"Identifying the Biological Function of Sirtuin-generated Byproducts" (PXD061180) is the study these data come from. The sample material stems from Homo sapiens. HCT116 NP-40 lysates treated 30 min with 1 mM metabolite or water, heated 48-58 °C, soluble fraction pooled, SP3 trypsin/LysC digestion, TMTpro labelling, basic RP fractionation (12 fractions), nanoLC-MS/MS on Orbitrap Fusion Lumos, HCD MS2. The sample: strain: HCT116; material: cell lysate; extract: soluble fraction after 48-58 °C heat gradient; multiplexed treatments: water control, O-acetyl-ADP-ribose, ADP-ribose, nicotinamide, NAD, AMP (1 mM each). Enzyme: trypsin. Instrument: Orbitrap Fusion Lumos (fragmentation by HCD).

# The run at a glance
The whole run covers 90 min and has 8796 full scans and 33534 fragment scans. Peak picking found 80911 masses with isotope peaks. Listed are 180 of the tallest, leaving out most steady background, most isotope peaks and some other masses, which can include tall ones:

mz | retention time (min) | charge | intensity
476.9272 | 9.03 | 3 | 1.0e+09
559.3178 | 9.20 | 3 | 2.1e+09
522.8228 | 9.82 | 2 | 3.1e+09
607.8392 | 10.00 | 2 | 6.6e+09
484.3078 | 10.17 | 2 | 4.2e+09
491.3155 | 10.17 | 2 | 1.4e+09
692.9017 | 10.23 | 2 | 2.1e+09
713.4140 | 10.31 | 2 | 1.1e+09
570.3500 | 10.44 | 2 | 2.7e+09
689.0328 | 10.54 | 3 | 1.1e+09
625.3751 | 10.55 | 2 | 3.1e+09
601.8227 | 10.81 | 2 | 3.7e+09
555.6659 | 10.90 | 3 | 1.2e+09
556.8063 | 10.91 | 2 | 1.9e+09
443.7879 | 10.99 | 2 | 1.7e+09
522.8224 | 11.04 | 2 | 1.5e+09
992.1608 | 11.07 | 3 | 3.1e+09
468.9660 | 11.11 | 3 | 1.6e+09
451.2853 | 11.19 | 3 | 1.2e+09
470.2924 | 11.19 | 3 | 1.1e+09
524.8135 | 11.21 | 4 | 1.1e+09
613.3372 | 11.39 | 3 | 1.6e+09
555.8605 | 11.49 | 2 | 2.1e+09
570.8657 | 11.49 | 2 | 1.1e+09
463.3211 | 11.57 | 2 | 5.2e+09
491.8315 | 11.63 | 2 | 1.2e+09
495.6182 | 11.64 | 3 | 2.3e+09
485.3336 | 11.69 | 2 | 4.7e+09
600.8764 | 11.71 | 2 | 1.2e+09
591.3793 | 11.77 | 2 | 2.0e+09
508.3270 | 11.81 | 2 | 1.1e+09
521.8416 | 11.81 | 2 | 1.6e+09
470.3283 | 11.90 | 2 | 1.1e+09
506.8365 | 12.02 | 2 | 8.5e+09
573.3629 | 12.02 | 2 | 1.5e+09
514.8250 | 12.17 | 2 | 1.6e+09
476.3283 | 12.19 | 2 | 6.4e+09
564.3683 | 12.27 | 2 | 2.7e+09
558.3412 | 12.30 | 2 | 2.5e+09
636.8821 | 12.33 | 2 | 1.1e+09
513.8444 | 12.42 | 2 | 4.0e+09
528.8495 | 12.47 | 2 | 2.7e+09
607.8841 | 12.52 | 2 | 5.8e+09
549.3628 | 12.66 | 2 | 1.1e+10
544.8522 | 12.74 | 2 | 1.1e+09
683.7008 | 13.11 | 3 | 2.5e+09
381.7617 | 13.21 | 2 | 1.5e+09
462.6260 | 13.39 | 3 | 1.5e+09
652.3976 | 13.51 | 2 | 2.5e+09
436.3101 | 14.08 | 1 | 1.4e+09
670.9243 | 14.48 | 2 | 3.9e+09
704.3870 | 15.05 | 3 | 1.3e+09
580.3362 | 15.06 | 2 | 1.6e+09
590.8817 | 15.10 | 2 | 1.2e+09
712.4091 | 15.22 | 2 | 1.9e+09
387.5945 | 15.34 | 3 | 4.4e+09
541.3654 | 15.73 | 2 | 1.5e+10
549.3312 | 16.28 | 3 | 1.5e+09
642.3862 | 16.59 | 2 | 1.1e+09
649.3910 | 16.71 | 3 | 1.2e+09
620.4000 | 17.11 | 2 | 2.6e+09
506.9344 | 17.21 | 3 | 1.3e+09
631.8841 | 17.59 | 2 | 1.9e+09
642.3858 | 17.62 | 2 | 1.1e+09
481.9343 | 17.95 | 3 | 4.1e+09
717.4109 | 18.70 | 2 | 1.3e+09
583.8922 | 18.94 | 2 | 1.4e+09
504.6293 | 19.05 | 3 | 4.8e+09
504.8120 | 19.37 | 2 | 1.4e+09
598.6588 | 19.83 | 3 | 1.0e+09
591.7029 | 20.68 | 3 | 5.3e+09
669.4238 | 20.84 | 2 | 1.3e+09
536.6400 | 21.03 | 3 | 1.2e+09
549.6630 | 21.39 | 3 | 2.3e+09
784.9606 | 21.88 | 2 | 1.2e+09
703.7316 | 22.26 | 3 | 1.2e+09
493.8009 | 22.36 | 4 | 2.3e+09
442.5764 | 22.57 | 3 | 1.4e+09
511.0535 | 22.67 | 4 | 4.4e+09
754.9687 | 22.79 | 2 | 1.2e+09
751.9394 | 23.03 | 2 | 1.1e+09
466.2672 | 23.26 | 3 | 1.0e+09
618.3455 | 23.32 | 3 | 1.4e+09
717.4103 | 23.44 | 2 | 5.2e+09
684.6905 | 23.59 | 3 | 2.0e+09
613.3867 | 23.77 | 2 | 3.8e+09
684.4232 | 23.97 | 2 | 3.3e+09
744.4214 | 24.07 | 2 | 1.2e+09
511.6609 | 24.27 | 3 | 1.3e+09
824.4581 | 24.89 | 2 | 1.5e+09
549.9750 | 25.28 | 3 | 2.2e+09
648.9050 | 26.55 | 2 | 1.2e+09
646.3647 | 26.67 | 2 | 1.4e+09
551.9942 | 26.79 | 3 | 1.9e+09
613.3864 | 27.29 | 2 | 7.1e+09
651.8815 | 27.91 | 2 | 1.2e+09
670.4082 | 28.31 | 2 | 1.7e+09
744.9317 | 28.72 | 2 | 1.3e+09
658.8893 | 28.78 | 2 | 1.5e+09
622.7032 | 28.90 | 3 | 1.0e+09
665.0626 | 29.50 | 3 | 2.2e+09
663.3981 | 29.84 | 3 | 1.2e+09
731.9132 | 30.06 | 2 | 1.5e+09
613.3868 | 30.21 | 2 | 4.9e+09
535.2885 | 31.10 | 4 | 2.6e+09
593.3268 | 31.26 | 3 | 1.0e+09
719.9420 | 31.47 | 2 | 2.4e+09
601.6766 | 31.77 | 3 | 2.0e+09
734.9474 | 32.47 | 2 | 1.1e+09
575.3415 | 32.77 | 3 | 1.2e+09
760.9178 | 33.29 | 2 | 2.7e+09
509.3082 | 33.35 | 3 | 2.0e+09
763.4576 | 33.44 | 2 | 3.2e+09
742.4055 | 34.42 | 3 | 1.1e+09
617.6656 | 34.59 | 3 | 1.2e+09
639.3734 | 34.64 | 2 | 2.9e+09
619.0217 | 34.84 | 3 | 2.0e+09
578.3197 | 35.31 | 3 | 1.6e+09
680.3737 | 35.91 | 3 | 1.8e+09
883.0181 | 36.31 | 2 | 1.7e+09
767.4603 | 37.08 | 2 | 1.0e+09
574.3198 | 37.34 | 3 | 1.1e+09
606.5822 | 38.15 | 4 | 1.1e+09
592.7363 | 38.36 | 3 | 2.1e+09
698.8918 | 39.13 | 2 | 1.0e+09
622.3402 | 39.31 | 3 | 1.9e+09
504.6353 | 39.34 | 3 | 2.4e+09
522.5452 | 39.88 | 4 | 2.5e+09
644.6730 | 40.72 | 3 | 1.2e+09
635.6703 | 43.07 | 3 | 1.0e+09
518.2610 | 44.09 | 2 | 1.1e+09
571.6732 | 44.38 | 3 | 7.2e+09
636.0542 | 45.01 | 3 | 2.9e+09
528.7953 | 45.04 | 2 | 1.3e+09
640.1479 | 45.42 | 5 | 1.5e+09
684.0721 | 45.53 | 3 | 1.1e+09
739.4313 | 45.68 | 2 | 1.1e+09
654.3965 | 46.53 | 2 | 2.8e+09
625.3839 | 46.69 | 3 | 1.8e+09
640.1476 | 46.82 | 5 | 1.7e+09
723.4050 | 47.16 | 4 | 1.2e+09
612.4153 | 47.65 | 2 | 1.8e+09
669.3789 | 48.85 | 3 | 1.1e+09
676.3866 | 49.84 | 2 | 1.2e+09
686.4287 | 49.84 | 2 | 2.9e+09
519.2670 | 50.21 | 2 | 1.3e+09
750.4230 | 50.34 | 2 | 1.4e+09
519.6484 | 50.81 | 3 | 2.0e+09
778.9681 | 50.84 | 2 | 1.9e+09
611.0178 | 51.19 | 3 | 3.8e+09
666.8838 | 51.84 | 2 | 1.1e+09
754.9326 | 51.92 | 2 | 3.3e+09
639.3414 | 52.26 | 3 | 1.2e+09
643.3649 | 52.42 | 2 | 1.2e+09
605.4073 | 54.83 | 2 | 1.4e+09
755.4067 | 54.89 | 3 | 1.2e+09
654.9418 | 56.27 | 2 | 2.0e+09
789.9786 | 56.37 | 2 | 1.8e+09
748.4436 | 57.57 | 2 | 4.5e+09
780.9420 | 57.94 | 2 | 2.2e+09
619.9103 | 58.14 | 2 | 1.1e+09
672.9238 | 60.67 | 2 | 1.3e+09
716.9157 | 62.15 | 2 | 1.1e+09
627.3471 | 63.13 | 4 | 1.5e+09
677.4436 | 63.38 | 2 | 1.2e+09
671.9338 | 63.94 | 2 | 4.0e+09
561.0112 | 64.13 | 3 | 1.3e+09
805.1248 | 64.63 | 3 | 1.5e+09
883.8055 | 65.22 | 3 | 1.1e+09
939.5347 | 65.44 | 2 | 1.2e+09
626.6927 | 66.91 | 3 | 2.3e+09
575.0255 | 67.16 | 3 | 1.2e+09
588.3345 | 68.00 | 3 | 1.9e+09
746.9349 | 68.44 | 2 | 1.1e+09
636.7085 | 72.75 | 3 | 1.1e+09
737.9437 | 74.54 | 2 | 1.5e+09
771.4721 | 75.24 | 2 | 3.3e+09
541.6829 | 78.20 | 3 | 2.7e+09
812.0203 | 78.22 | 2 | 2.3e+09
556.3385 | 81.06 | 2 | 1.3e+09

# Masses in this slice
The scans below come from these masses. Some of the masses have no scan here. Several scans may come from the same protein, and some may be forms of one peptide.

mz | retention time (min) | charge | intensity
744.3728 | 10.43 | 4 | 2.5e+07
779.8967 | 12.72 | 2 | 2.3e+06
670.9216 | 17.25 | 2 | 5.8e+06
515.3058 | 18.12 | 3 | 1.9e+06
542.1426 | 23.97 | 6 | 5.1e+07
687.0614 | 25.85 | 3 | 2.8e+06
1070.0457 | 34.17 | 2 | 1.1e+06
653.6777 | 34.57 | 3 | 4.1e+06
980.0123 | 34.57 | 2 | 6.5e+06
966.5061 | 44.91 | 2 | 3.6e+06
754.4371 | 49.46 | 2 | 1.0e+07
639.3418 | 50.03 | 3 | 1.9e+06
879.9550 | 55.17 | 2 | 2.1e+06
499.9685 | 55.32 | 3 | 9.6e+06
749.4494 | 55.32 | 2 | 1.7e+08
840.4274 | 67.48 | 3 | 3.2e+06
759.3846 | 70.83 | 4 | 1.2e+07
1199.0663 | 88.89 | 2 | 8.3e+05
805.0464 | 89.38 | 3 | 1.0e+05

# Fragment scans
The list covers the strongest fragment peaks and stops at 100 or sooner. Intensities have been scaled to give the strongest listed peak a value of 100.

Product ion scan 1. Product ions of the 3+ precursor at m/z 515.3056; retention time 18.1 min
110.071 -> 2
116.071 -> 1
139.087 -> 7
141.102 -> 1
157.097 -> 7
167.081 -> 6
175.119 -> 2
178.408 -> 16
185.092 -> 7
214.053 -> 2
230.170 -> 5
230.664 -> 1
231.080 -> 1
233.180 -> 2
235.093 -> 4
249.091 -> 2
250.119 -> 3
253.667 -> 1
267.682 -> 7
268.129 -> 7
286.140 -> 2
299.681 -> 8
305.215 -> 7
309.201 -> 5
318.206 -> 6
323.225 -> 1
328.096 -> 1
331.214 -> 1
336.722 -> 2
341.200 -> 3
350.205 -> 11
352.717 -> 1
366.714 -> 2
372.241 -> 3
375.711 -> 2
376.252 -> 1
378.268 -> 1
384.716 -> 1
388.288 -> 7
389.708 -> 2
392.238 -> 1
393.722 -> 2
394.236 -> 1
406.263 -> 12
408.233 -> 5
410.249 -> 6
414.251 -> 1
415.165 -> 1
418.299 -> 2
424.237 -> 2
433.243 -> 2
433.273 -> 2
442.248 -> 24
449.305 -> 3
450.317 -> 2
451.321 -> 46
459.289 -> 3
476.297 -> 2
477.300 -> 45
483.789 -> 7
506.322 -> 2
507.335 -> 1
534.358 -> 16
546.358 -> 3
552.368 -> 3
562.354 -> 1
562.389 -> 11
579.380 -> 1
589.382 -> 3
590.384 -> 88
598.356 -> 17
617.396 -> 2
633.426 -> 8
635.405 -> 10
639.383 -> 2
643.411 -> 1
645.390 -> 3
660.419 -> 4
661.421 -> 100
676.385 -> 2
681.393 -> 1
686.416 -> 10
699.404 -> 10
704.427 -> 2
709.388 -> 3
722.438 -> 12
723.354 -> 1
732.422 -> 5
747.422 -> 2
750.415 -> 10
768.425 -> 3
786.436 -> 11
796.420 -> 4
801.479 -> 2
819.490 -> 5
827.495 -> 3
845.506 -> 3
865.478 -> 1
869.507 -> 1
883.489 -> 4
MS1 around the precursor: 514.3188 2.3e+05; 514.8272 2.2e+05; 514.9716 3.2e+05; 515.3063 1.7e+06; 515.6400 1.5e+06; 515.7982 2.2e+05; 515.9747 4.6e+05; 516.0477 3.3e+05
First choice: [TMTpro]-TALAPSTM[Oxidation]K[TMTpro] (very high)
From: Actin, cytoplasmic 2 (ACTG1, P63261) (or a close relative)
Ion assignments:
m/z 661.421: b4
m/z 590.384: b3
m/z 451.321: y1
m/z 477.300: b2
m/z 442.248: y5²⁺
m/z 598.356: y2
m/z 534.358: y2-CH4SO
m/z 406.263: b1
m/z 722.438: y4-CH4SO
m/z 786.436: y4
m/z 562.389: a3
m/z 350.205: y3²⁺
m/z 635.405: y3-CH4SO
m/z 699.404: y3
m/z 633.426: a4
m/z 299.681: y2²⁺
m/z 157.097: PS-CO internal
m/z 305.215: intact tag
m/z 268.129: PST-H2O internal
m/z 185.092: PS internal
m/z 267.682: y2-CH4SO²⁺
m/z 410.249: y5-CH4SO²⁺
m/z 167.081: PS-H2O internal
m/z 318.206: y3-CH4SO²⁺
m/z 819.490: y5-CH4SO
m/z 883.489: y5
m/z 341.200: y3-H2O²⁺
m/z 845.506: b6
m/z 768.425: y4-H2O
m/z 459.289: b2-H2O
m/z 449.305: a2
m/z 827.495: b6-H2O
m/z 433.243: y5-H2O²⁺
m/z 393.722: y4²⁺
m/z 286.140: PST internal
m/z 249.091: TM[Oxidation] internal
m/z 384.716: y4-H2O²⁺
m/z 681.393: y3-H2O
m/z 378.268: a1
m/z 231.080: TM[Oxidation]-H2O internal
m/z 643.411: b4-H2O
m/z 865.478: y5-H2O

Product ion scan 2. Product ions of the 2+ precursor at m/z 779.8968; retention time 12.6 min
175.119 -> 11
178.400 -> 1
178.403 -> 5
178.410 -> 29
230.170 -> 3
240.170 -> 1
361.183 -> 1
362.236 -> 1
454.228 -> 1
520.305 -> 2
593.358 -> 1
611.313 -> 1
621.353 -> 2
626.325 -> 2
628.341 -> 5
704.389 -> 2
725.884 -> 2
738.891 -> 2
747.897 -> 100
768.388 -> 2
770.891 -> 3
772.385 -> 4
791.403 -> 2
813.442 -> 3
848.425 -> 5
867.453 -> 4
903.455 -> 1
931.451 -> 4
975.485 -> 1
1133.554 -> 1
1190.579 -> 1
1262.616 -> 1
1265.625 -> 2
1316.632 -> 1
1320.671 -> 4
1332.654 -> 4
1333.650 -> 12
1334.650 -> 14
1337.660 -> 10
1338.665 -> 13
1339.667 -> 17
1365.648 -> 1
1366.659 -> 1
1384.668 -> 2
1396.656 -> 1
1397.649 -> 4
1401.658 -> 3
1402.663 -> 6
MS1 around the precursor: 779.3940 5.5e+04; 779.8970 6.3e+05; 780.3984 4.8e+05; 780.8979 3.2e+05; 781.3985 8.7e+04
First choice: [TMTpro]-GGTTM[Oxidation]YPGIADR (high)
From: Actin, cytoplasmic 2 (ACTG1, P63261) (or a close relative)
Ion assignments:
m/z 747.897: precursor-CH4SO²⁺
m/z 175.119: y1
m/z 628.341: y6
m/z 1320.671: b11-CH4SO
m/z 867.453: b6-CH4SO
m/z 931.451: b6
m/z 770.891: precursor-H2O²⁺
m/z 768.388: b5
m/z 704.389: b5-CH4SO
m/z 621.353: b4
m/z 1384.668: b11
m/z 520.305: b3
m/z 791.403: y7
m/z 1366.659: b11-H2O
m/z 611.313: y6-NH3
m/z 975.485: y9-CH4SO
m/z 362.236: b1
m/z 593.358: a4
m/z 361.183: y3
m/z 903.455: a6
m/z 1133.554: y11-CH4SO

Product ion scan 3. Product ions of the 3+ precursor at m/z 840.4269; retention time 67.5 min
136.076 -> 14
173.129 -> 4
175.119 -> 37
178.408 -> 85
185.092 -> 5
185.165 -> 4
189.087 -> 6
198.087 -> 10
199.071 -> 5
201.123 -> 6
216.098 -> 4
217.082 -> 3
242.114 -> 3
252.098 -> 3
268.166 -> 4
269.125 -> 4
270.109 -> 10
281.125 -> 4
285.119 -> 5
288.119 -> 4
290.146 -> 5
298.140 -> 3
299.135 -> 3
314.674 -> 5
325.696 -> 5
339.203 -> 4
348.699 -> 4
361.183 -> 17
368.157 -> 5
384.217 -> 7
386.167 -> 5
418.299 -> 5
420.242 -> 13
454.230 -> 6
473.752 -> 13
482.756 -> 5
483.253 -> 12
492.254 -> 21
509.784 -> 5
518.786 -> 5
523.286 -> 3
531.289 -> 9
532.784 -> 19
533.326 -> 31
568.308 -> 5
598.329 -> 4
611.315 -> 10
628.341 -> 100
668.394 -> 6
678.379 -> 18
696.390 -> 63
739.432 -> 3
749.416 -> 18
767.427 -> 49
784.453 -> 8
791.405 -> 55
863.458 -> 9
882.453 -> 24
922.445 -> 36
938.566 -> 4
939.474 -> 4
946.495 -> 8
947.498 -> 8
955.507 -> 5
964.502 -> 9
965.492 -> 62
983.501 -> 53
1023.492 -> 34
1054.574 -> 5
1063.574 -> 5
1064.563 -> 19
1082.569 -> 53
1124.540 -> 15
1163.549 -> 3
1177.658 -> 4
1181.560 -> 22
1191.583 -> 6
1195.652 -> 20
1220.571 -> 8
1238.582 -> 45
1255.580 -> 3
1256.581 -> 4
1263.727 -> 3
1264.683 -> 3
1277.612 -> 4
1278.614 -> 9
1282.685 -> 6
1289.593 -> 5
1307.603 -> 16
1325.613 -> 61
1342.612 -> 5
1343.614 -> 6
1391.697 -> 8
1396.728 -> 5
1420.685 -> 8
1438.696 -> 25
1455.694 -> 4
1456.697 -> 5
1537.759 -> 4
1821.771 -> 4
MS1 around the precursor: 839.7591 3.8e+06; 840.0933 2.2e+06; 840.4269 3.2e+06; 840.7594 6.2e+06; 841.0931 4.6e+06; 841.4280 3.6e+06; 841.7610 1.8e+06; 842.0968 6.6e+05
Relative to scan 2, the neutral mass is about 960.48 Da heavier. The peaks in common include that scan's y1, y3, y6 and y7.
First choice: [TMTpro]-DLYANTVLSGGTTMYPGIADR (very high)
From: Actin, cytoplasmic 2 (ACTG1, P63261) (or a close relative)
Ion assignments:
m/z 628.341: y6
m/z 696.390: b3
m/z 965.492: b6-NH3
m/z 1325.613: y13
m/z 791.405: y7
m/z 767.427: b4
m/z 1238.582: y12
m/z 175.119: y1
m/z 922.445: y8
m/z 1023.492: y9
m/z 533.326: b2
m/z 1438.696: y14
m/z 1181.560: y11
m/z 1064.563: b7-NH3
m/z 678.379: b3-H2O
m/z 749.416: b4-H2O
m/z 361.183: y3
m/z 1307.603: y13-H2O
m/z 1124.540: y10
m/z 136.076: immonium Y
m/z 420.242: b1
m/z 198.087: NT-H2O internal
m/z 611.315: y6-NH3
m/z 863.458: b5-H2O
m/z 531.289: y5
m/z 964.502: b6-H2O
m/z 1220.571: y12-H2O
m/z 1420.685: y14-H2O
m/z 668.394: a3
m/z 201.123: TV internal
m/z 454.230: PGIAD internal
m/z 1063.574: b7-H2O
m/z 290.146: y2
m/z 314.674: y6²⁺
m/z 1537.759: y15
m/z 173.129: TV-CO internal
m/z 268.166: PGI internal
m/z 339.203: PGIA internal
m/z 216.098: NT internal
m/z 739.432: a4
m/z 1163.549: y11-H2O
m/z 1264.683: b9-NH3

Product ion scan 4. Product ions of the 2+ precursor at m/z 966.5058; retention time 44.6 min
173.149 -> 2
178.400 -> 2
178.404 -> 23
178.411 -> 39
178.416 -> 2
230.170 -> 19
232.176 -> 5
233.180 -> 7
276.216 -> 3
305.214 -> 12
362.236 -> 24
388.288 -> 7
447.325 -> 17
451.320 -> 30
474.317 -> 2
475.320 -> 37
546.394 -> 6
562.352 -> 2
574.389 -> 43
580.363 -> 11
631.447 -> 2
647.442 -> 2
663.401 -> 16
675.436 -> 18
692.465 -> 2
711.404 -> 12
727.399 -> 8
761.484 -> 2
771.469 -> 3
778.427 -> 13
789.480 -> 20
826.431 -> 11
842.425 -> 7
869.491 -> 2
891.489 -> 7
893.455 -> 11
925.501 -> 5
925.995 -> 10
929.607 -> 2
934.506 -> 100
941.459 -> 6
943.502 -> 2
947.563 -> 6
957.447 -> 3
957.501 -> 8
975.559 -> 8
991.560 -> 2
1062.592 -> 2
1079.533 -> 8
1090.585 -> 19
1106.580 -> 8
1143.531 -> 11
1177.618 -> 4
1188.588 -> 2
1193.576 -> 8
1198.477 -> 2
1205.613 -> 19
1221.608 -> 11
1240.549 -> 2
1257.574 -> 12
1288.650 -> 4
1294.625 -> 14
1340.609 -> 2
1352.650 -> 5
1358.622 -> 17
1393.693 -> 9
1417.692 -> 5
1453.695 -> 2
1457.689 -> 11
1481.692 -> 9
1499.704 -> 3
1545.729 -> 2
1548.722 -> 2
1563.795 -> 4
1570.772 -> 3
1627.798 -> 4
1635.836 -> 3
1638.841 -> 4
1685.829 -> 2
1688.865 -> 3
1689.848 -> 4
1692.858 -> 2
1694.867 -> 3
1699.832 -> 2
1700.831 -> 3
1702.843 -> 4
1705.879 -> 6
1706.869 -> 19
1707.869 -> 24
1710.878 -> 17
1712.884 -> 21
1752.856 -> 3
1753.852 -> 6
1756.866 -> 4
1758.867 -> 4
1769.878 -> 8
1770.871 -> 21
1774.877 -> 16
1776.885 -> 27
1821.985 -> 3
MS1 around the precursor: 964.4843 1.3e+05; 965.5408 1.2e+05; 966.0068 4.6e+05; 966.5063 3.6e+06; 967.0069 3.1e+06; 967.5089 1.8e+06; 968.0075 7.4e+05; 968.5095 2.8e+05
First choice: [TMTpro]-GIVTNWDDM[Oxidation]EK[TMTpro] (high) / [TMTpro]-GIVTNW[Oxidation]DDMEK[TMTpro] (very low)
From: Actin, cytoplasmic 2 (ACTG1, P63261) (or a close relative)
Ion assignments (best match):
m/z 934.506: precursor-CH4SO²⁺
m/z 574.389: b3
m/z 475.320: b2
m/z 451.320: y1
m/z 362.236: b1
m/z 789.480: b5
m/z 1090.585: b7
m/z 1205.613: b8
m/z 675.436: b4
m/z 447.325: a2
m/z 1358.622: y8
m/z 663.401: y3-CH4SO
m/z 1294.625: y8-CH4SO
m/z 778.427: y4-CH4SO
m/z 305.214: intact tag
m/z 1257.574: y7
m/z 580.363: y2
m/z 893.455: y5-CH4SO
m/z 1143.531: y6
m/z 1457.689: y9
m/z 1481.692: b10
m/z 1393.693: y9-CH4SO
m/z 957.501: precursor-H2O²⁺
m/z 975.559: b6
m/z 727.399: y3
m/z 1079.533: y6-CH4SO
m/z 1193.576: y7-CH4SO
m/z 842.425: y4
m/z 947.563: a6
m/z 546.394: a3
m/z 1417.692: b10-CH4SO
m/z 1352.650: b9
m/z 1177.618: a8
m/z 1288.650: b9-CH4SO
m/z 957.447: y5
m/z 771.469: b5-H2O
m/z 1570.772: y10
m/z 761.484: a5
m/z 1340.609: y8-H2O
m/z 1453.695: a10
m/z 1188.588: b8-NH3
m/z 647.442: a4
m/z 562.352: y2-H2O
m/z 1062.592: a7
m/z 1240.549: y7-NH3

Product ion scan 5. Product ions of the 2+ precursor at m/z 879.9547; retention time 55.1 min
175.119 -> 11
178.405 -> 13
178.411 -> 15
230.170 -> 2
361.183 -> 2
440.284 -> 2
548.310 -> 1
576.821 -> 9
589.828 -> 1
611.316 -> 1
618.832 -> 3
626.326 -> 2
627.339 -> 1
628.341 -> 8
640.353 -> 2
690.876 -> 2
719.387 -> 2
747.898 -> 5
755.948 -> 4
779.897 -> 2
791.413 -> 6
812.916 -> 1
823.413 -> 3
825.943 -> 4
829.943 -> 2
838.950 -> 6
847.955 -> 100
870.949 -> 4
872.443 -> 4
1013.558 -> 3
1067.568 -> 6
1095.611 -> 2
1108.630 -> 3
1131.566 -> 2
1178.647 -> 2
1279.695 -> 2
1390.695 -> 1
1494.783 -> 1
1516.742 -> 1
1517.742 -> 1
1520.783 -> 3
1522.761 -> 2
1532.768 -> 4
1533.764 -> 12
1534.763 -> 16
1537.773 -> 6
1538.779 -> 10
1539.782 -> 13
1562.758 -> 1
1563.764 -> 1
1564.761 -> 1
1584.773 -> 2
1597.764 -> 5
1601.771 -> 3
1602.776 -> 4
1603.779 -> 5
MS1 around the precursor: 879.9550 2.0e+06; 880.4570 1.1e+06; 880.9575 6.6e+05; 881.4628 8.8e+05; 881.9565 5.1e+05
Relative to scan 2, the neutral mass is about 200.12 Da heavier. Recurring here: that scan's y1, y3 and y6. Moved by the same mass: scan 2's b6 to 1131.566 (b8 here).
First choice: [TMTpro]-LSGGTTM[Oxidation]YPGIADR (moderate)
From: Actin, cytoplasmic 2 (ACTG1, P63261) (or a close relative), if the peptide is right
Ion assignments:
m/z 847.955: precursor-CH4SO²⁺
m/z 175.119: y1
m/z 628.341: y6
m/z 1067.568: b8-CH4SO
m/z 870.949: precursor-H2O²⁺
m/z 1520.783: b13-CH4SO
m/z 1131.566: b8
m/z 361.183: y3
m/z 611.316: y6-NH3

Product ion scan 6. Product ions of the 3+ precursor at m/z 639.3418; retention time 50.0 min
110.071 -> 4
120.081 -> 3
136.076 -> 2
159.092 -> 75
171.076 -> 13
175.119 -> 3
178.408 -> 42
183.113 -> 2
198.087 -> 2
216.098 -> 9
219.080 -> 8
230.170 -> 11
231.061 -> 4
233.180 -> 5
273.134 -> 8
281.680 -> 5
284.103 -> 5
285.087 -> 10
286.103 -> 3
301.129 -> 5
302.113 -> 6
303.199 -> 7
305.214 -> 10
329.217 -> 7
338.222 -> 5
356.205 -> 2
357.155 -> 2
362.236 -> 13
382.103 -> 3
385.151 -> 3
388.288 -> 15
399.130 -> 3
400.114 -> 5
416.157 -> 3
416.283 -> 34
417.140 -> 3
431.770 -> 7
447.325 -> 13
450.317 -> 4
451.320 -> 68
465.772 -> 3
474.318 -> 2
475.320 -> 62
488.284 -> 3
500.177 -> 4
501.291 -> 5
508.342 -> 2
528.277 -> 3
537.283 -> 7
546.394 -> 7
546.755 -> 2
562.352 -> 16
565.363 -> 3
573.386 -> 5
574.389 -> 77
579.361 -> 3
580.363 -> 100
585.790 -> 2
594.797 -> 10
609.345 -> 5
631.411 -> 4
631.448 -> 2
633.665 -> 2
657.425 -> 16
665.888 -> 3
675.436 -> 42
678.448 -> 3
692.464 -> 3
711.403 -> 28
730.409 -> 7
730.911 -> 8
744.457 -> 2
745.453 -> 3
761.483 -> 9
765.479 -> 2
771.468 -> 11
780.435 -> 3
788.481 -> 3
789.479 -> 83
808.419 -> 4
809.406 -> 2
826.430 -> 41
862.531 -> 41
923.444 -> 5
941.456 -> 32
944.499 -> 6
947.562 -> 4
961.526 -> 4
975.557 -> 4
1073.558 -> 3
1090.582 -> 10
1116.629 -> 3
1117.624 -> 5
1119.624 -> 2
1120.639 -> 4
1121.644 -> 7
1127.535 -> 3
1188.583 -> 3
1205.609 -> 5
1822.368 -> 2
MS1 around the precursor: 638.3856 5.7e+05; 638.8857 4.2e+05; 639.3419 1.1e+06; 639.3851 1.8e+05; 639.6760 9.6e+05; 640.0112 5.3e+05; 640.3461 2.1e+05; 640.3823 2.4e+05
Compared with scan 4, the neutral mass is about 15.99 Da lighter. Shared peaks include that scan's b3, b4, b5, b6, b7, b8, y1 and y2. Shifted by that mass: scan 4's y3 to 711.403, y4 to 826.430, y5 to 941.456, y6 to 1127.535.
First choice: [TMTpro]-GIVTNWDDMEK[TMTpro] (very high)
From: Actin, cytoplasmic 2 (ACTG1, P63261) (or a close relative)
Ion assignments:
m/z 580.363: y2
m/z 789.479: b5
m/z 574.389: b3
m/z 159.092: immonium W
m/z 451.320: y1
m/z 475.320: b2
m/z 675.436: b4
m/z 826.430: y4
m/z 941.456: y5
m/z 711.403: y3
m/z 562.352: y2-H2O
m/z 657.425: b4-H2O
m/z 447.325: a2
m/z 362.236: b1
m/z 771.468: b5-H2O
m/z 1090.582: b7
m/z 305.214: intact tag
m/z 761.483: a5
m/z 216.098: TN internal
m/z 273.134: NW-CO internal
m/z 546.394: a3
m/z 302.113: WD internal
m/z 923.444: y5-H2O
m/z 1205.609: b8
m/z 301.129: NW internal
m/z 281.680: y2-H2O²⁺
m/z 808.419: y4-H2O
m/z 947.562: a6
m/z 975.557: b6
m/z 231.061: DD internal
m/z 1127.535: y6
m/z 417.140: WDD internal
m/z 1073.558: b7-NH3
m/z 1188.583: b8-NH3
m/z 416.157: NWD internal
m/z 809.406: y4-NH3
m/z 356.205: y3²⁺
m/z 633.665: precursor-NH3³⁺
m/z 198.087: TN-H2O internal

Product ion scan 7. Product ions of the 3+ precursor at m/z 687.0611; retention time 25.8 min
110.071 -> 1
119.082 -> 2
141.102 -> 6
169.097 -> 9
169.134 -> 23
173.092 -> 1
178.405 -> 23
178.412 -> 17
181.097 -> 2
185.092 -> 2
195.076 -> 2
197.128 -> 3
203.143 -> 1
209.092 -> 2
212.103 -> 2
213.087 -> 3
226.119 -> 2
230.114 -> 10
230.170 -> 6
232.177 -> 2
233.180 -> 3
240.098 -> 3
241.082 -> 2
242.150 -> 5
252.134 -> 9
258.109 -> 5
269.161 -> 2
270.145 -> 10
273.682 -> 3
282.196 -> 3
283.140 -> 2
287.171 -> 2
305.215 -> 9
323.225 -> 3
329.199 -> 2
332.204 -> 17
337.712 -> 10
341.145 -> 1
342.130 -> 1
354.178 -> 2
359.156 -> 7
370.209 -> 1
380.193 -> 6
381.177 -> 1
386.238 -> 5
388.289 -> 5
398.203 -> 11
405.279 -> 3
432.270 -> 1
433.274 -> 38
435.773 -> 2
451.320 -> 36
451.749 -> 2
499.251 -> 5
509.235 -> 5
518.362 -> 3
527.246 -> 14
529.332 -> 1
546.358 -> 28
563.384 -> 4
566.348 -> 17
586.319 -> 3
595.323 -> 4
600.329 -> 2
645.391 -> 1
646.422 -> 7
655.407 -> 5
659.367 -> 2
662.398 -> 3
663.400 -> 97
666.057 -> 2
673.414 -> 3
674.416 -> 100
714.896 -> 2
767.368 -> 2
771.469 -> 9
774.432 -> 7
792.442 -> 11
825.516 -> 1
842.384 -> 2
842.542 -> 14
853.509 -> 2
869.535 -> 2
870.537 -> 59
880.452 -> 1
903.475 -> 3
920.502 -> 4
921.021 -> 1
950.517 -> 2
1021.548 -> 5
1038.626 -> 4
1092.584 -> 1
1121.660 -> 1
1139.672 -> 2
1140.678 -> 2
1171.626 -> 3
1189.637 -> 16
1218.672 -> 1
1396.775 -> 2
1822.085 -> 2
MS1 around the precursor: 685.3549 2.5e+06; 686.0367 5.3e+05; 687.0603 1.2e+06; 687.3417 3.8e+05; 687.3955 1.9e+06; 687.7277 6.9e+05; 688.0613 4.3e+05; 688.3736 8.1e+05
First choice: [TMTpro]-QLQPVPATQEPDK[TMTpro] (very high)
From: Delta and Notch-like epidermal growth factor-related receptor (DNER, Q8NFT8)
Ion assignments:
m/z 674.416: b3
m/z 663.400: y3
m/z 870.537: b5
m/z 433.274: b1
m/z 451.320: y1
m/z 546.358: b2
m/z 169.134: PV-CO internal
m/z 566.348: y2
m/z 332.204: y3²⁺
m/z 1189.637: y8
m/z 842.542: a5
m/z 527.246: PATQE internal
m/z 398.203: PATQ internal
m/z 792.442: y4
m/z 270.145: PAT internal
m/z 230.114: TQ internal
m/z 252.134: PAT-H2O internal
m/z 305.215: intact tag
m/z 771.469: b4
m/z 169.097: PA internal
m/z 774.432: y4-H2O
m/z 646.422: a3
m/z 359.156: TQE internal
m/z 141.102: PA-CO internal
m/z 242.150: LQ internal
m/z 1021.548: y6
m/z 258.109: QE internal
m/z 920.502: y5
m/z 595.323: y8²⁺
m/z 1038.626: b7
m/z 240.098: QE-H2O internal
m/z 197.128: PV internal
m/z 405.279: a1
m/z 903.475: y5-NH3
m/z 518.362: a2
m/z 586.319: y8-H2O²⁺
m/z 213.087: PD internal
m/z 1171.626: y8-H2O
m/z 212.103: TQ-H2O internal
m/z 853.509: b5-NH3
m/z 1140.678: b8 13C
m/z 1396.775: b10
m/z 451.749: y5-H2O²⁺
m/z 1139.672: b8
m/z 226.119: QP internal
m/z 185.092: PD-CO internal
m/z 1092.584: y7
m/z 529.332: b2-NH3
m/z 342.130: EPD internal
m/z 173.092: AT internal
m/z 1121.660: b8-H2O
m/z 645.391: y3-H2O
m/z 341.145: TQE-H2O internal

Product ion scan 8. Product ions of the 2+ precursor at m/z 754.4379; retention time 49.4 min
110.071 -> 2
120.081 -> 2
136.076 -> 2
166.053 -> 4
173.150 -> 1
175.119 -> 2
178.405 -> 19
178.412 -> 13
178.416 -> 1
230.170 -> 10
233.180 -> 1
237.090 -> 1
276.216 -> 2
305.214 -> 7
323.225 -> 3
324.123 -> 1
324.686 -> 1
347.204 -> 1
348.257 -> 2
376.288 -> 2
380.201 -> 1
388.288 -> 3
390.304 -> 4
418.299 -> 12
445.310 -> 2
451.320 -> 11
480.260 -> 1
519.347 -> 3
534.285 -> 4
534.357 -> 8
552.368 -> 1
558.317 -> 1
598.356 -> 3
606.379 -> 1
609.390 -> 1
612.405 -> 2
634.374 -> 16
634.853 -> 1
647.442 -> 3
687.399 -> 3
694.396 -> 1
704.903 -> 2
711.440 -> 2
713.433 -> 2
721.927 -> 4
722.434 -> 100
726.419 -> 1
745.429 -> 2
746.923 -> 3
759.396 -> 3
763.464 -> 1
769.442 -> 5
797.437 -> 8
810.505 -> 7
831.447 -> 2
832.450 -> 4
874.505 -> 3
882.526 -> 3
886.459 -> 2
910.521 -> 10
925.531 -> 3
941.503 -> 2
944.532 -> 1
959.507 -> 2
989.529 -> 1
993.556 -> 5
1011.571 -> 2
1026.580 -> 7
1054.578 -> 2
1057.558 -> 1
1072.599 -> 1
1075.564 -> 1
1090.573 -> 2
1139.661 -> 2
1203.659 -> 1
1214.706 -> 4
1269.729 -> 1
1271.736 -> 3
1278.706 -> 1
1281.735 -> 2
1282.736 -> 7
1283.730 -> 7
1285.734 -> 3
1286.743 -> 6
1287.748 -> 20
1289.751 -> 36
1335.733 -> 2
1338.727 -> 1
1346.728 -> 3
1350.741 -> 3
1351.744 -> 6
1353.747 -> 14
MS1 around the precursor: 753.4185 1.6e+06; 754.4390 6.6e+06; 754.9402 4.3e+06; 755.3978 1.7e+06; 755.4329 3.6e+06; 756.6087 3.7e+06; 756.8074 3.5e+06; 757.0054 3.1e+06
First choice: [TMTpro]-LTDYLM[Oxidation]K[TMTpro] (very high)
From: Actin, cytoplasmic 2 (ACTG1, P63261) (or a close relative)
Ion assignments:
m/z 722.434: precursor-CH4SO²⁺
m/z 634.374: b3
m/z 418.299: b1
m/z 451.320: y1
m/z 910.521: b5
m/z 797.437: b4
m/z 534.357: y2-CH4SO
m/z 1026.580: y6-CH4SO
m/z 810.505: y4-CH4SO
m/z 305.214: intact tag
m/z 769.442: a4
m/z 993.556: b6-CH4SO
m/z 390.304: a1
m/z 647.442: y3-CH4SO
m/z 882.526: a5
m/z 874.505: y4
m/z 598.356: y2
m/z 519.347: b2
m/z 925.531: y5-CH4SO
m/z 1090.573: y6
m/z 745.429: precursor-H2O²⁺
m/z 711.440: y3
m/z 136.076: immonium Y
m/z 989.529: y5
m/z 1057.558: b6
m/z 606.379: a3

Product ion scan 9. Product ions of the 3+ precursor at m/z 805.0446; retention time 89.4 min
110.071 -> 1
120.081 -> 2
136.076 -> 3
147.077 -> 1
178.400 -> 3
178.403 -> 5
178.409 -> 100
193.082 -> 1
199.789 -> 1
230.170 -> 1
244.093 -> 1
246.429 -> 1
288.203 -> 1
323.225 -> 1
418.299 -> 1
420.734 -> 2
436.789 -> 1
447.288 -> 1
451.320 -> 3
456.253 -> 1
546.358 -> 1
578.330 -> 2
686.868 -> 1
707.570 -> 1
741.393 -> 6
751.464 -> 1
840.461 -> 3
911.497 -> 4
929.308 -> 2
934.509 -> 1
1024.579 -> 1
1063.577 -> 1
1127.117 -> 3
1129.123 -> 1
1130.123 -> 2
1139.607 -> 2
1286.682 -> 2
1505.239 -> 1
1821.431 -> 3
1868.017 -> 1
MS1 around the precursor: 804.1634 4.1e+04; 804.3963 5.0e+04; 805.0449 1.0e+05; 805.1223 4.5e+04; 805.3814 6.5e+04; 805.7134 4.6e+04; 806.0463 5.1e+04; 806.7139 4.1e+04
First choice: [TMTpro]-LC[Carbamidomethyl]YVALDFEQEM[Oxidation]ATAASSS (very high)
From: Actin, cytoplasmic 2 (ACTG1, P63261) (or a close relative)
Ion assignments:
m/z 741.393: b3
m/z 911.497: b5
m/z 840.461: b4
m/z 136.076: immonium Y
m/z 120.081: immonium F
m/z 578.330: b2
m/z 1139.607: b7
m/z 1286.682: b8
m/z 193.082: y2
m/z 418.299: b1
m/z 1024.579: b6

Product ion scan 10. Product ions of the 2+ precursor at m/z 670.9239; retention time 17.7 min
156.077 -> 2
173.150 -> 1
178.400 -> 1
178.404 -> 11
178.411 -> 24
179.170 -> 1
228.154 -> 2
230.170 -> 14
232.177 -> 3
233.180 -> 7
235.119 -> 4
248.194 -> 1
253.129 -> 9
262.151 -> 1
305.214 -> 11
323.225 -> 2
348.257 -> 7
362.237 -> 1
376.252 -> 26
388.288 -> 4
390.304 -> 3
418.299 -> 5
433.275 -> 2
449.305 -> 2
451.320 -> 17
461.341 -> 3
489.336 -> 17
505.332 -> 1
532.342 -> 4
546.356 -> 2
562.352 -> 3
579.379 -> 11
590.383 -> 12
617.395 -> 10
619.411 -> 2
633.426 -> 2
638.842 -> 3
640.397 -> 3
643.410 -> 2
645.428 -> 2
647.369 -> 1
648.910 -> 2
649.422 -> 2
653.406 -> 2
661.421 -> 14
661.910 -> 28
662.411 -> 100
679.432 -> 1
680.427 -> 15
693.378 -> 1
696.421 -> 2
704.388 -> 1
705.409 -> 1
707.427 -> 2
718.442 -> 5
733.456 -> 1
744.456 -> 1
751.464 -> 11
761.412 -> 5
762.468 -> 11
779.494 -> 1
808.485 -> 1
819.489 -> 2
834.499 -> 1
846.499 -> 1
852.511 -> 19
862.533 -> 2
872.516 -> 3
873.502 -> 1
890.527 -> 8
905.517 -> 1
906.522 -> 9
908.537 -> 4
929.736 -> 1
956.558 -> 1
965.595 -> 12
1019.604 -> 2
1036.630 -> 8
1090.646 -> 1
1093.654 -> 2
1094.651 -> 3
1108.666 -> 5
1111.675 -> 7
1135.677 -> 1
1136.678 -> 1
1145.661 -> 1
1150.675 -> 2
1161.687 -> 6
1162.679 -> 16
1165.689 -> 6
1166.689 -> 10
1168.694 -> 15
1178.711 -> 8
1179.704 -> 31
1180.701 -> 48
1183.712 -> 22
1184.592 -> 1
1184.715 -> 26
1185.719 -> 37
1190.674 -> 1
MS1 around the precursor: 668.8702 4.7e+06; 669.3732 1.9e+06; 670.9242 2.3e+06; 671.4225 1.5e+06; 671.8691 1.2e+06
First choice: [TMTpro]-LATATGAK[TMTpro] (very high)
From: WD repeat-containing protein 11 (WDR11, Q9BZH6)
Ion assignments:
m/z 662.411: precursor-NH3²⁺
m/z 852.511: y6
m/z 489.336: b2
m/z 451.320: y1
m/z 680.427: y4
m/z 661.421: b4
m/z 590.383: b3
m/z 762.468: b5
m/z 305.214: intact tag
m/z 579.379: y3
m/z 751.464: y5
m/z 906.522: y7-NH3
m/z 890.527: b7
m/z 418.299: b1
m/z 390.304: a1
m/z 872.516: b7-H2O
m/z 461.341: a2
m/z 562.352: y3-NH3
m/z 643.410: b4-H2O
m/z 819.489: b6
m/z 633.426: a4
m/z 862.533: a7
m/z 505.332: y2-NH3
m/z 733.456: y5-H2O
m/z 834.499: y6-H2O
m/z 744.456: b5-H2O

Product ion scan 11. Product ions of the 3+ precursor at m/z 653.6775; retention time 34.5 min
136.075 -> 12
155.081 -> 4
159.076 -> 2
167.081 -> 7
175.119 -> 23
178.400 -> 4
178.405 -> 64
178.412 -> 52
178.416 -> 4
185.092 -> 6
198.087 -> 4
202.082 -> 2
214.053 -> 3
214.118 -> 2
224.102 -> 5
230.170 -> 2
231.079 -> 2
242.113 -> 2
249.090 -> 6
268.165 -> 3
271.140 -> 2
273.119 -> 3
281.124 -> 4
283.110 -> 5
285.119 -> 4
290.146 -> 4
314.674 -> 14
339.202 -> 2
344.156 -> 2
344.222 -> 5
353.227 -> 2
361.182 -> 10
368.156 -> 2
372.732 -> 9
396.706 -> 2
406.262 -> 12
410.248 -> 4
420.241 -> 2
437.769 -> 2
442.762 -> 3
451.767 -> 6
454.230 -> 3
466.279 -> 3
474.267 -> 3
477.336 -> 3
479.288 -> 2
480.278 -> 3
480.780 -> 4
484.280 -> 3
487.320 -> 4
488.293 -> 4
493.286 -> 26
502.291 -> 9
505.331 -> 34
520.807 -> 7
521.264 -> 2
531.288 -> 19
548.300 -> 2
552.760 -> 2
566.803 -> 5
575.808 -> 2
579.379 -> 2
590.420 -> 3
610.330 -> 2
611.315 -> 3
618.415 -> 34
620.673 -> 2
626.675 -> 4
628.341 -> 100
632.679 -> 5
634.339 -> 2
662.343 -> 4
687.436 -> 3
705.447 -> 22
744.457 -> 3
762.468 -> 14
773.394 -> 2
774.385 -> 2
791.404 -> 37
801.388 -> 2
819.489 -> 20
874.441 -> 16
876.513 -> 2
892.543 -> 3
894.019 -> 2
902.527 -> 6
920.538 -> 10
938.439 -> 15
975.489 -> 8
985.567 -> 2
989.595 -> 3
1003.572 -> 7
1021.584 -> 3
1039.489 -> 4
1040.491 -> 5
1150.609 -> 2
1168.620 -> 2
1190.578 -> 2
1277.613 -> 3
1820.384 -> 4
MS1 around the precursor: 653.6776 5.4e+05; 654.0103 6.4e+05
Against scan 2, the neutral mass is about 400.23 Da heavier. The peaks in common include scan 2's y1, y3, y6 and y7. Moved by the same mass: scan 2's b1 to 762.468 (b5 here), b3 to 920.538 (b7 here), b4 to 1021.584 (b8 here), b5 to 1168.620 (b9 here).
First choice: [TMTpro]-TVLSGGTTM[Oxidation]YPGIADR (very high)
From: Actin, cytoplasmic 2 (ACTG1, P63261) (or a close relative)
Ion assignments:
m/z 628.341: y6
m/z 791.404: y7
m/z 505.331: b2
m/z 618.415: b3
m/z 175.119: y1
m/z 705.447: b4
m/z 819.489: b6
m/z 531.288: y5
m/z 874.441: y8-CH4SO
m/z 938.439: y8
m/z 314.674: y6²⁺
m/z 762.468: b5
m/z 136.075: immonium Y
m/z 406.262: b1
m/z 361.182: y3
m/z 920.538: b7
m/z 975.489: y9-CH4SO
m/z 1003.572: b8-H2O
m/z 249.090: TM[Oxidation] internal
m/z 902.527: b7-H2O
m/z 1040.491: y9 13C
m/z 1039.489: y9
m/z 487.320: b2-H2O
m/z 155.081: PG internal
m/z 290.146: y2
m/z 611.315: y6-NH3
m/z 474.267: y4
m/z 477.336: a2
m/z 892.543: a7
m/z 1021.584: b8
m/z 687.436: b4-H2O
m/z 1277.613: y13-CH4SO
m/z 268.165: PGI internal
m/z 744.457: b5-H2O
m/z 590.420: a3
m/z 273.119: y2-NH3
m/z 454.230: PGIAD internal
m/z 339.202: PGIA internal
m/z 202.082: SGG internal
m/z 774.385: y7-NH3
m/z 1168.620: b9
m/z 1150.609: b9-H2O
m/z 1190.578: y12-CH4SO
m/z 344.156: y3-NH3
m/z 231.079: TM[Oxidation]-H2O internal
m/z 610.330: y6-H2O
m/z 159.076: GT internal
m/z 773.394: y7-H2O

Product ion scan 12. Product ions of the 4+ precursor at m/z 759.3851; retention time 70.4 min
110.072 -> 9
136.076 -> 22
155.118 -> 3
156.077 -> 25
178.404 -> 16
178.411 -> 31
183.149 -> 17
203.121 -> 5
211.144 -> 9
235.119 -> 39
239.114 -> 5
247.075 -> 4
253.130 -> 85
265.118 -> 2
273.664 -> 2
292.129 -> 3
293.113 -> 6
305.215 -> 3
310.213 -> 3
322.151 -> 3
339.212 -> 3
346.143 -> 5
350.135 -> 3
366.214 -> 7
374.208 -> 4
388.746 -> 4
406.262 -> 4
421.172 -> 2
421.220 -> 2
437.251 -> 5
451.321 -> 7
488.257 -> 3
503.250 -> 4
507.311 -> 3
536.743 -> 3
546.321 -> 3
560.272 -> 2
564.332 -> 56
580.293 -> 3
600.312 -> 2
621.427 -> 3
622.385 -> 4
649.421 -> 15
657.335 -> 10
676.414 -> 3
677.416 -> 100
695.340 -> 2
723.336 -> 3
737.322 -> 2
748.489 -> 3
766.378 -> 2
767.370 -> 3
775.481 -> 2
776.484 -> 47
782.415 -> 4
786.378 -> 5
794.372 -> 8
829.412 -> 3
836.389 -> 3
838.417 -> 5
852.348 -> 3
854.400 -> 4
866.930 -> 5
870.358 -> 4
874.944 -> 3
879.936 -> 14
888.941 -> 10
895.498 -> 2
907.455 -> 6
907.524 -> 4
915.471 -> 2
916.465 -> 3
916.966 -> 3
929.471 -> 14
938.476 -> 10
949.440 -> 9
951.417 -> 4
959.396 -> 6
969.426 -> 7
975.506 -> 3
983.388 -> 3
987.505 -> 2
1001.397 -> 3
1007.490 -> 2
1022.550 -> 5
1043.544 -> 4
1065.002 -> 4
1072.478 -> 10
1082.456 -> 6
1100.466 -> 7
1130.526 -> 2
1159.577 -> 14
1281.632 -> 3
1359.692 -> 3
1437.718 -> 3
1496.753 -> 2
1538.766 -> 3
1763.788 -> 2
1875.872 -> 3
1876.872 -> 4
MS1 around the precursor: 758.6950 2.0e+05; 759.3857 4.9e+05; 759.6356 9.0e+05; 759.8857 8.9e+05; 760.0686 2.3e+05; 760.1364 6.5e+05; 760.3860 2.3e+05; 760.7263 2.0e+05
First choice: [TMTpro]-TTGIVMDSGDGVTHTVPIYEGYALPH (very high)
From: Actin, cytoplasmic 2 (ACTG1, P63261) (or a close relative)
Ion assignments:
m/z 677.416: b4
m/z 253.130: y2
m/z 564.332: b3
m/z 776.484: b5
m/z 235.119: y2-H2O
m/z 156.077: y1
m/z 136.076: immonium Y
m/z 183.149: PI-CO internal
m/z 649.421: a4
m/z 879.936: b15-H2O²⁺
m/z 1159.577: y10
m/z 929.471: b16-H2O²⁺
m/z 888.941: b15²⁺
m/z 938.476: b16²⁺
m/z 657.335: y6
m/z 110.072: immonium H
m/z 211.144: PI internal
m/z 949.440: y8
m/z 366.214: y3
m/z 293.113: YE internal
m/z 1022.550: b7
m/z 346.143: VMD internal
m/z 838.417: b14²⁺
m/z 786.378: y7
m/z 437.251: y4
m/z 239.114: TH internal
m/z 406.262: b1
m/z 247.075: MD internal
m/z 503.250: PIYE internal
m/z 1043.544: b18²⁺
m/z 374.208: PIY internal
m/z 907.524: b6
m/z 1538.766: b13
m/z 350.135: YEG internal
m/z 507.311: b2
m/z 1437.718: b12
m/z 292.129: GYA internal
m/z 829.412: b14-H2O²⁺
m/z 580.293: y10²⁺
m/z 723.336: PIYEGY internal
m/z 748.489: a5
m/z 546.321: b3-H2O
m/z 310.213: VPI internal
m/z 305.215: intact tag
m/z 1281.632: b10
m/z 1359.692: y12
m/z 560.272: PIYEG internal
m/z 600.312: y5
m/z 265.118: YE-CO internal
m/z 421.172: EGYA internal
m/z 1496.753: y13

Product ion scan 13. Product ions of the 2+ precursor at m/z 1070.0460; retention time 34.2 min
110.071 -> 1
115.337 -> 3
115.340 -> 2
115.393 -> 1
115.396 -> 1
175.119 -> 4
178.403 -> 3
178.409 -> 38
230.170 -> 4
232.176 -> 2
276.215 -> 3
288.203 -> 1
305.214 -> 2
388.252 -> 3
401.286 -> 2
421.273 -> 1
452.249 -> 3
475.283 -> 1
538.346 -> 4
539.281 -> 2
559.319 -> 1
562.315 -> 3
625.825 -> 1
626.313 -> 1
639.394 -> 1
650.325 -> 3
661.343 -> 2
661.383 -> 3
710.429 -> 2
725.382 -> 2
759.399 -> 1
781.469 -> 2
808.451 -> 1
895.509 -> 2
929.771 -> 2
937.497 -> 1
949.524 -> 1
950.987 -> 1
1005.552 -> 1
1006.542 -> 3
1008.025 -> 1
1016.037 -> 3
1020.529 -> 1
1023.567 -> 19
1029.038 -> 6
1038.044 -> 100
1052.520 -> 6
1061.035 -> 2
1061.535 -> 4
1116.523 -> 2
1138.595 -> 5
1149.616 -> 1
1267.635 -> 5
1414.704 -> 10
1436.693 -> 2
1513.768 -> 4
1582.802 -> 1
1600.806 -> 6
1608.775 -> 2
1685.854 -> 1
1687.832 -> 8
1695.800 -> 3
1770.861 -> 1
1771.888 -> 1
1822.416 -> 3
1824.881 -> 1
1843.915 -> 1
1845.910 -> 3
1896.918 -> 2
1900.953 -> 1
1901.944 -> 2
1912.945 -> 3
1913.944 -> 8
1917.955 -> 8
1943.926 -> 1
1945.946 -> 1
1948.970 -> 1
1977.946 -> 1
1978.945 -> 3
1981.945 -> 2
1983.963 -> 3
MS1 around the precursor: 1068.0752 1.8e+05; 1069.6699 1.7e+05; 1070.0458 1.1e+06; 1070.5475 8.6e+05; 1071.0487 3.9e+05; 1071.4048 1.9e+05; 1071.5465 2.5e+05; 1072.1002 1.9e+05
First choice: [TMTpro]-M[Oxidation]SSVFEDQNAATHLIR (very high)
From: [Pyruvate dehydrogenase [acetyl-transferring]]-phosphatase 1, mitochondrial (PDP1, Q9P0J1)
Ion assignments:
m/z 1038.044: precursor-CH4SO²⁺
m/z 1023.567: y9
m/z 1414.704: y12
m/z 1687.832: y15
m/z 1600.806: y14
m/z 1052.520: b7-CH4SO
m/z 1138.595: y10
m/z 1267.635: y11
m/z 1061.535: precursor-NH3²⁺
m/z 175.119: y1
m/z 1513.768: y13
m/z 538.346: y4
m/z 661.383: b4-CH4SO
m/z 452.249: b1
m/z 562.315: b3-CH4SO
m/z 1006.542: y9-NH3
m/z 710.429: y6
m/z 1061.035: precursor-H2O²⁺
m/z 895.509: y8
m/z 1116.523: b7
m/z 781.469: y7
m/z 401.286: y3
m/z 305.214: intact tag
m/z 725.382: b4
m/z 1436.693: b11-CH4SO
m/z 539.281: b2
m/z 475.283: b2-CH4SO
m/z 288.203: y2
m/z 639.394: y5
m/z 808.451: b5-CH4SO
m/z 1582.802: y14-H2O
m/z 626.313: b3
m/z 110.071: immonium H
m/z 937.497: b6-CH4SO
m/z 1005.552: y9-H2O

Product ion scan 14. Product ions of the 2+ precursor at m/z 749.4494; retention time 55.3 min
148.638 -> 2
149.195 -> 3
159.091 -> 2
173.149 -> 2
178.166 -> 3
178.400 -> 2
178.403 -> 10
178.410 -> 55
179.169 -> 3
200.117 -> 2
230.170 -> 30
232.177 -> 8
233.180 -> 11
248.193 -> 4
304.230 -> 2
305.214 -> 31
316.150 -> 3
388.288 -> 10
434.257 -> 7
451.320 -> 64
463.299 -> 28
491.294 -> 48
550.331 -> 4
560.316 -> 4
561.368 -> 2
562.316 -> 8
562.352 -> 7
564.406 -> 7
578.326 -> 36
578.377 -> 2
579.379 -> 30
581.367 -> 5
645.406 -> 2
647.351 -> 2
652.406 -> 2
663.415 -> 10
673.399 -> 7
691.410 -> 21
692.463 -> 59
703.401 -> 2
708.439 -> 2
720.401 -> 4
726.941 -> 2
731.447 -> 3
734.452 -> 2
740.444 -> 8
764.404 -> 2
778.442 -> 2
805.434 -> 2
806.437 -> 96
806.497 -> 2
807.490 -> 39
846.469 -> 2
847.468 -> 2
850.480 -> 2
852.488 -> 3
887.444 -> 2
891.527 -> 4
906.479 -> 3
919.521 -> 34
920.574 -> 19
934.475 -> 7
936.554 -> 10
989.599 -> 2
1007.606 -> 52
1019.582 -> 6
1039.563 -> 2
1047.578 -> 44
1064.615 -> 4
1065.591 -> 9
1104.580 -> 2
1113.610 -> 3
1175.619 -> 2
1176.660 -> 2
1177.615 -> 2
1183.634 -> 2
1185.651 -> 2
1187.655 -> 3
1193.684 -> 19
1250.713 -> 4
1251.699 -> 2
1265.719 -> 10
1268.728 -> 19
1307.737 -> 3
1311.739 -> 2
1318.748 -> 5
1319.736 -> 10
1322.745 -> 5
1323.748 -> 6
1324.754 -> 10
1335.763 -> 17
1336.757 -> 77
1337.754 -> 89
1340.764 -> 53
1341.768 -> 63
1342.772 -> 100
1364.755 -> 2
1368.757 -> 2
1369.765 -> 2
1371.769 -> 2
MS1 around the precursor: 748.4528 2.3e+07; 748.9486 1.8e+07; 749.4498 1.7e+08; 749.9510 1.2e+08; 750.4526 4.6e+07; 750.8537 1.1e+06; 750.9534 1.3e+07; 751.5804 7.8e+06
First choice: [TMTpro]-WSIDLQK[TMTpro] (very high)
From: [Pyruvate dehydrogenase [acetyl-transferring]]-phosphatase 1, mitochondrial (PDP1, Q9P0J1)
Ion assignments:
m/z 806.437: b4
m/z 451.320: y1
m/z 692.463: y3
m/z 1007.606: y6
m/z 491.294: b1
m/z 1047.578: b6
m/z 807.490: y4
m/z 578.326: b2
m/z 919.521: b5
m/z 305.214: intact tag
m/z 579.379: y2
m/z 463.299: a1
m/z 691.410: b3
m/z 920.574: y5
m/z 663.415: a3
m/z 740.444: precursor-H2O²⁺
m/z 562.352: y2-NH3
m/z 673.399: b3-H2O
m/z 1019.582: a6
m/z 560.316: b2-H2O
m/z 891.527: a5
m/z 550.331: a2
m/z 316.150: SID internal
m/z 989.599: y6-H2O
m/z 778.442: a4
m/z 561.368: y2-H2O
m/z 159.091: immonium W

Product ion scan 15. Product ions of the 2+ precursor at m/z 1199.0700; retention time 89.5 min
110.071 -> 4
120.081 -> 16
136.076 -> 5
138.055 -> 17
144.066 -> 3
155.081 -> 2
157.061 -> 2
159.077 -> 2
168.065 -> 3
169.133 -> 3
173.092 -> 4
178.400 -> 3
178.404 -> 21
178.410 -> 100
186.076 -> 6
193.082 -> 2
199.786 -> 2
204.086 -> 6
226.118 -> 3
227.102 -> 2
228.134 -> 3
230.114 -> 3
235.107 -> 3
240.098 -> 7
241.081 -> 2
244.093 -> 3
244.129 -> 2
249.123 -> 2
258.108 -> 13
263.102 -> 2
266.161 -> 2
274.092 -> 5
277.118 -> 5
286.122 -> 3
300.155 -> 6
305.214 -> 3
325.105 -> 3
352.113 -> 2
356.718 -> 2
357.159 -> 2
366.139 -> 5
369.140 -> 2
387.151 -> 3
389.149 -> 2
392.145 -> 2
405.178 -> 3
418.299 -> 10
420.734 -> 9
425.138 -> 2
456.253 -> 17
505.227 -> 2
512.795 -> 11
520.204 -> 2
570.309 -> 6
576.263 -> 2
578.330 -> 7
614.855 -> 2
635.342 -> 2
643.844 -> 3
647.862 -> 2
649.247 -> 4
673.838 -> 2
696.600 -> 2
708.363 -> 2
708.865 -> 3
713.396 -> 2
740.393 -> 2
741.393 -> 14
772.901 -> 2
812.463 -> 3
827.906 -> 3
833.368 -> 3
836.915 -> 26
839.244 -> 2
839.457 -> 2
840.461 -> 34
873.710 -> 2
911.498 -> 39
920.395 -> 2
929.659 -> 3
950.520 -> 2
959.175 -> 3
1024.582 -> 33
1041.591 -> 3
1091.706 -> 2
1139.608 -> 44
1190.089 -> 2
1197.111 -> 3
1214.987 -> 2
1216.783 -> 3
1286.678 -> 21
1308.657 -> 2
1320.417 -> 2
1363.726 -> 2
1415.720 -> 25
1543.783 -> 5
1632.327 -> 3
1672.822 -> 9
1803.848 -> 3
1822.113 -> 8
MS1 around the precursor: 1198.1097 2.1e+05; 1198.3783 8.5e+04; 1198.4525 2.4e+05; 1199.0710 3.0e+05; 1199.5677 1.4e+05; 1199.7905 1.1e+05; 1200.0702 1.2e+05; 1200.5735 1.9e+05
Compared with scan 9, this peptide measures about 15.99 Da lighter. Recurring here: scan 9's b2, b3, b4, b5, b6, b7, b8 and y2.
First choice: [TMTpro]-LC[Carbamidomethyl]YVALDFEQEMATAASSS (very high)
From: Actin, cytoplasmic 2 (ACTG1, P63261) (or a close relative)
Ion assignments:
m/z 1139.608: b7
m/z 911.498: b5
m/z 840.461: b4
m/z 1024.582: b6
m/z 1415.720: b9
m/z 1286.678: b8
m/z 120.081: immonium F
m/z 741.393: b3
m/z 418.299: b1
m/z 1672.822: b11
m/z 578.330: b2
m/z 300.155: ALD internal
m/z 1543.783: b10
m/z 136.076: immonium Y
m/z 230.114: AAS internal
m/z 812.463: a4
m/z 226.118: ATA-H2O internal
m/z 387.151: EQE internal
m/z 305.214: intact tag
m/z 1803.848: b12
m/z 405.178: FEQ internal
m/z 505.227: y6-H2O
m/z 389.149: QEM internal
m/z 369.140: EQE-H2O internal
m/z 244.129: ATA internal
m/z 193.082: y2
m/z 713.396: a3
m/z 576.263: y7-H2O
m/z 520.204: DFEQ internal
m/z 392.145: DFE internal

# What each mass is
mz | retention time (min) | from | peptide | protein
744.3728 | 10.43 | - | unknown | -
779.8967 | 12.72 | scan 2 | [TMTpro]-GGTTM[Oxidation]YPGIADR | ACTG1 (or a close relative)
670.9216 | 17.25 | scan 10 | [TMTpro]-LATATGAK[TMTpro] | WDR11
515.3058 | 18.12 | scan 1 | [TMTpro]-TALAPSTM[Oxidation]K[TMTpro] | ACTG1 (or a close relative)
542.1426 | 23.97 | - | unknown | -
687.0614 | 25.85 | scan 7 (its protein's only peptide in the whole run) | [TMTpro]-QLQPVPATQEPDK[TMTpro] | DNER (rests on one peptide)
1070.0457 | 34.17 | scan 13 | [TMTpro]-M[Oxidation]SSVFEDQNAATHLIR | PDP1
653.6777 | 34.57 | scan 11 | [TMTpro]-TVLSGGTTM[Oxidation]YPGIADR | ACTG1 (or a close relative)
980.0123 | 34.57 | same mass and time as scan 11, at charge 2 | [TMTpro]-TVLSGGTTM[Oxidation]YPGIADR | ACTG1 (or a close relative)
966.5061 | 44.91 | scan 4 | [TMTpro]-GIVTNWDDM[Oxidation]EK[TMTpro] (site uncertain) | ACTG1 (or a close relative)
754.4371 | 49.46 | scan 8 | [TMTpro]-LTDYLM[Oxidation]K[TMTpro] | ACTG1 (or a close relative)
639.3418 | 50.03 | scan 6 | [TMTpro]-GIVTNWDDMEK[TMTpro] | ACTG1 (or a close relative)
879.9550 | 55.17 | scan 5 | [TMTpro]-LSGGTTM[Oxidation]YPGIADR (uncertain) | ACTG1 (or a close relative), if the peptide is right
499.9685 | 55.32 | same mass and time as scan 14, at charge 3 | [TMTpro]-WSIDLQK[TMTpro] | PDP1
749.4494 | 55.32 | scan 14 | [TMTpro]-WSIDLQK[TMTpro] | PDP1
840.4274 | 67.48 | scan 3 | [TMTpro]-DLYANTVLSGGTTMYPGIADR | ACTG1 (or a close relative)
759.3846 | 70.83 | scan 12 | [TMTpro]-TTGIVMDSGDGVTHTVPIYEGYALPH | ACTG1 (or a close relative)
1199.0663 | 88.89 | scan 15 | [TMTpro]-LC[Carbamidomethyl]YVALDFEQEMATAASSS | ACTG1 (or a close relative)
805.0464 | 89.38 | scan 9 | [TMTpro]-LC[Carbamidomethyl]YVALDFEQEM[Oxidation]ATAASSS | ACTG1 (or a close relative)

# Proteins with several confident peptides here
- Scans 1, 2, 3, 4, 6, 8, 9, 11, 12 and 15: 8 peptides of Actin, cytoplasmic 2 (ACTG1, P63261). These scans cover residues 74-84, 148-173, 185-191, 216-234, 292-312 and 318-326 of its 375 residues. Each could also come from a close relative. Scan 5 may belong here too.
- Scans 13 and 14: 2 peptides of [Pyruvate dehydrogenase [acetyl-transferring]]-phosphatase 1, mitochondrial (PDP1, Q9P0J1). These scans cover residues 360-366 and 469-484 of its 537 residues.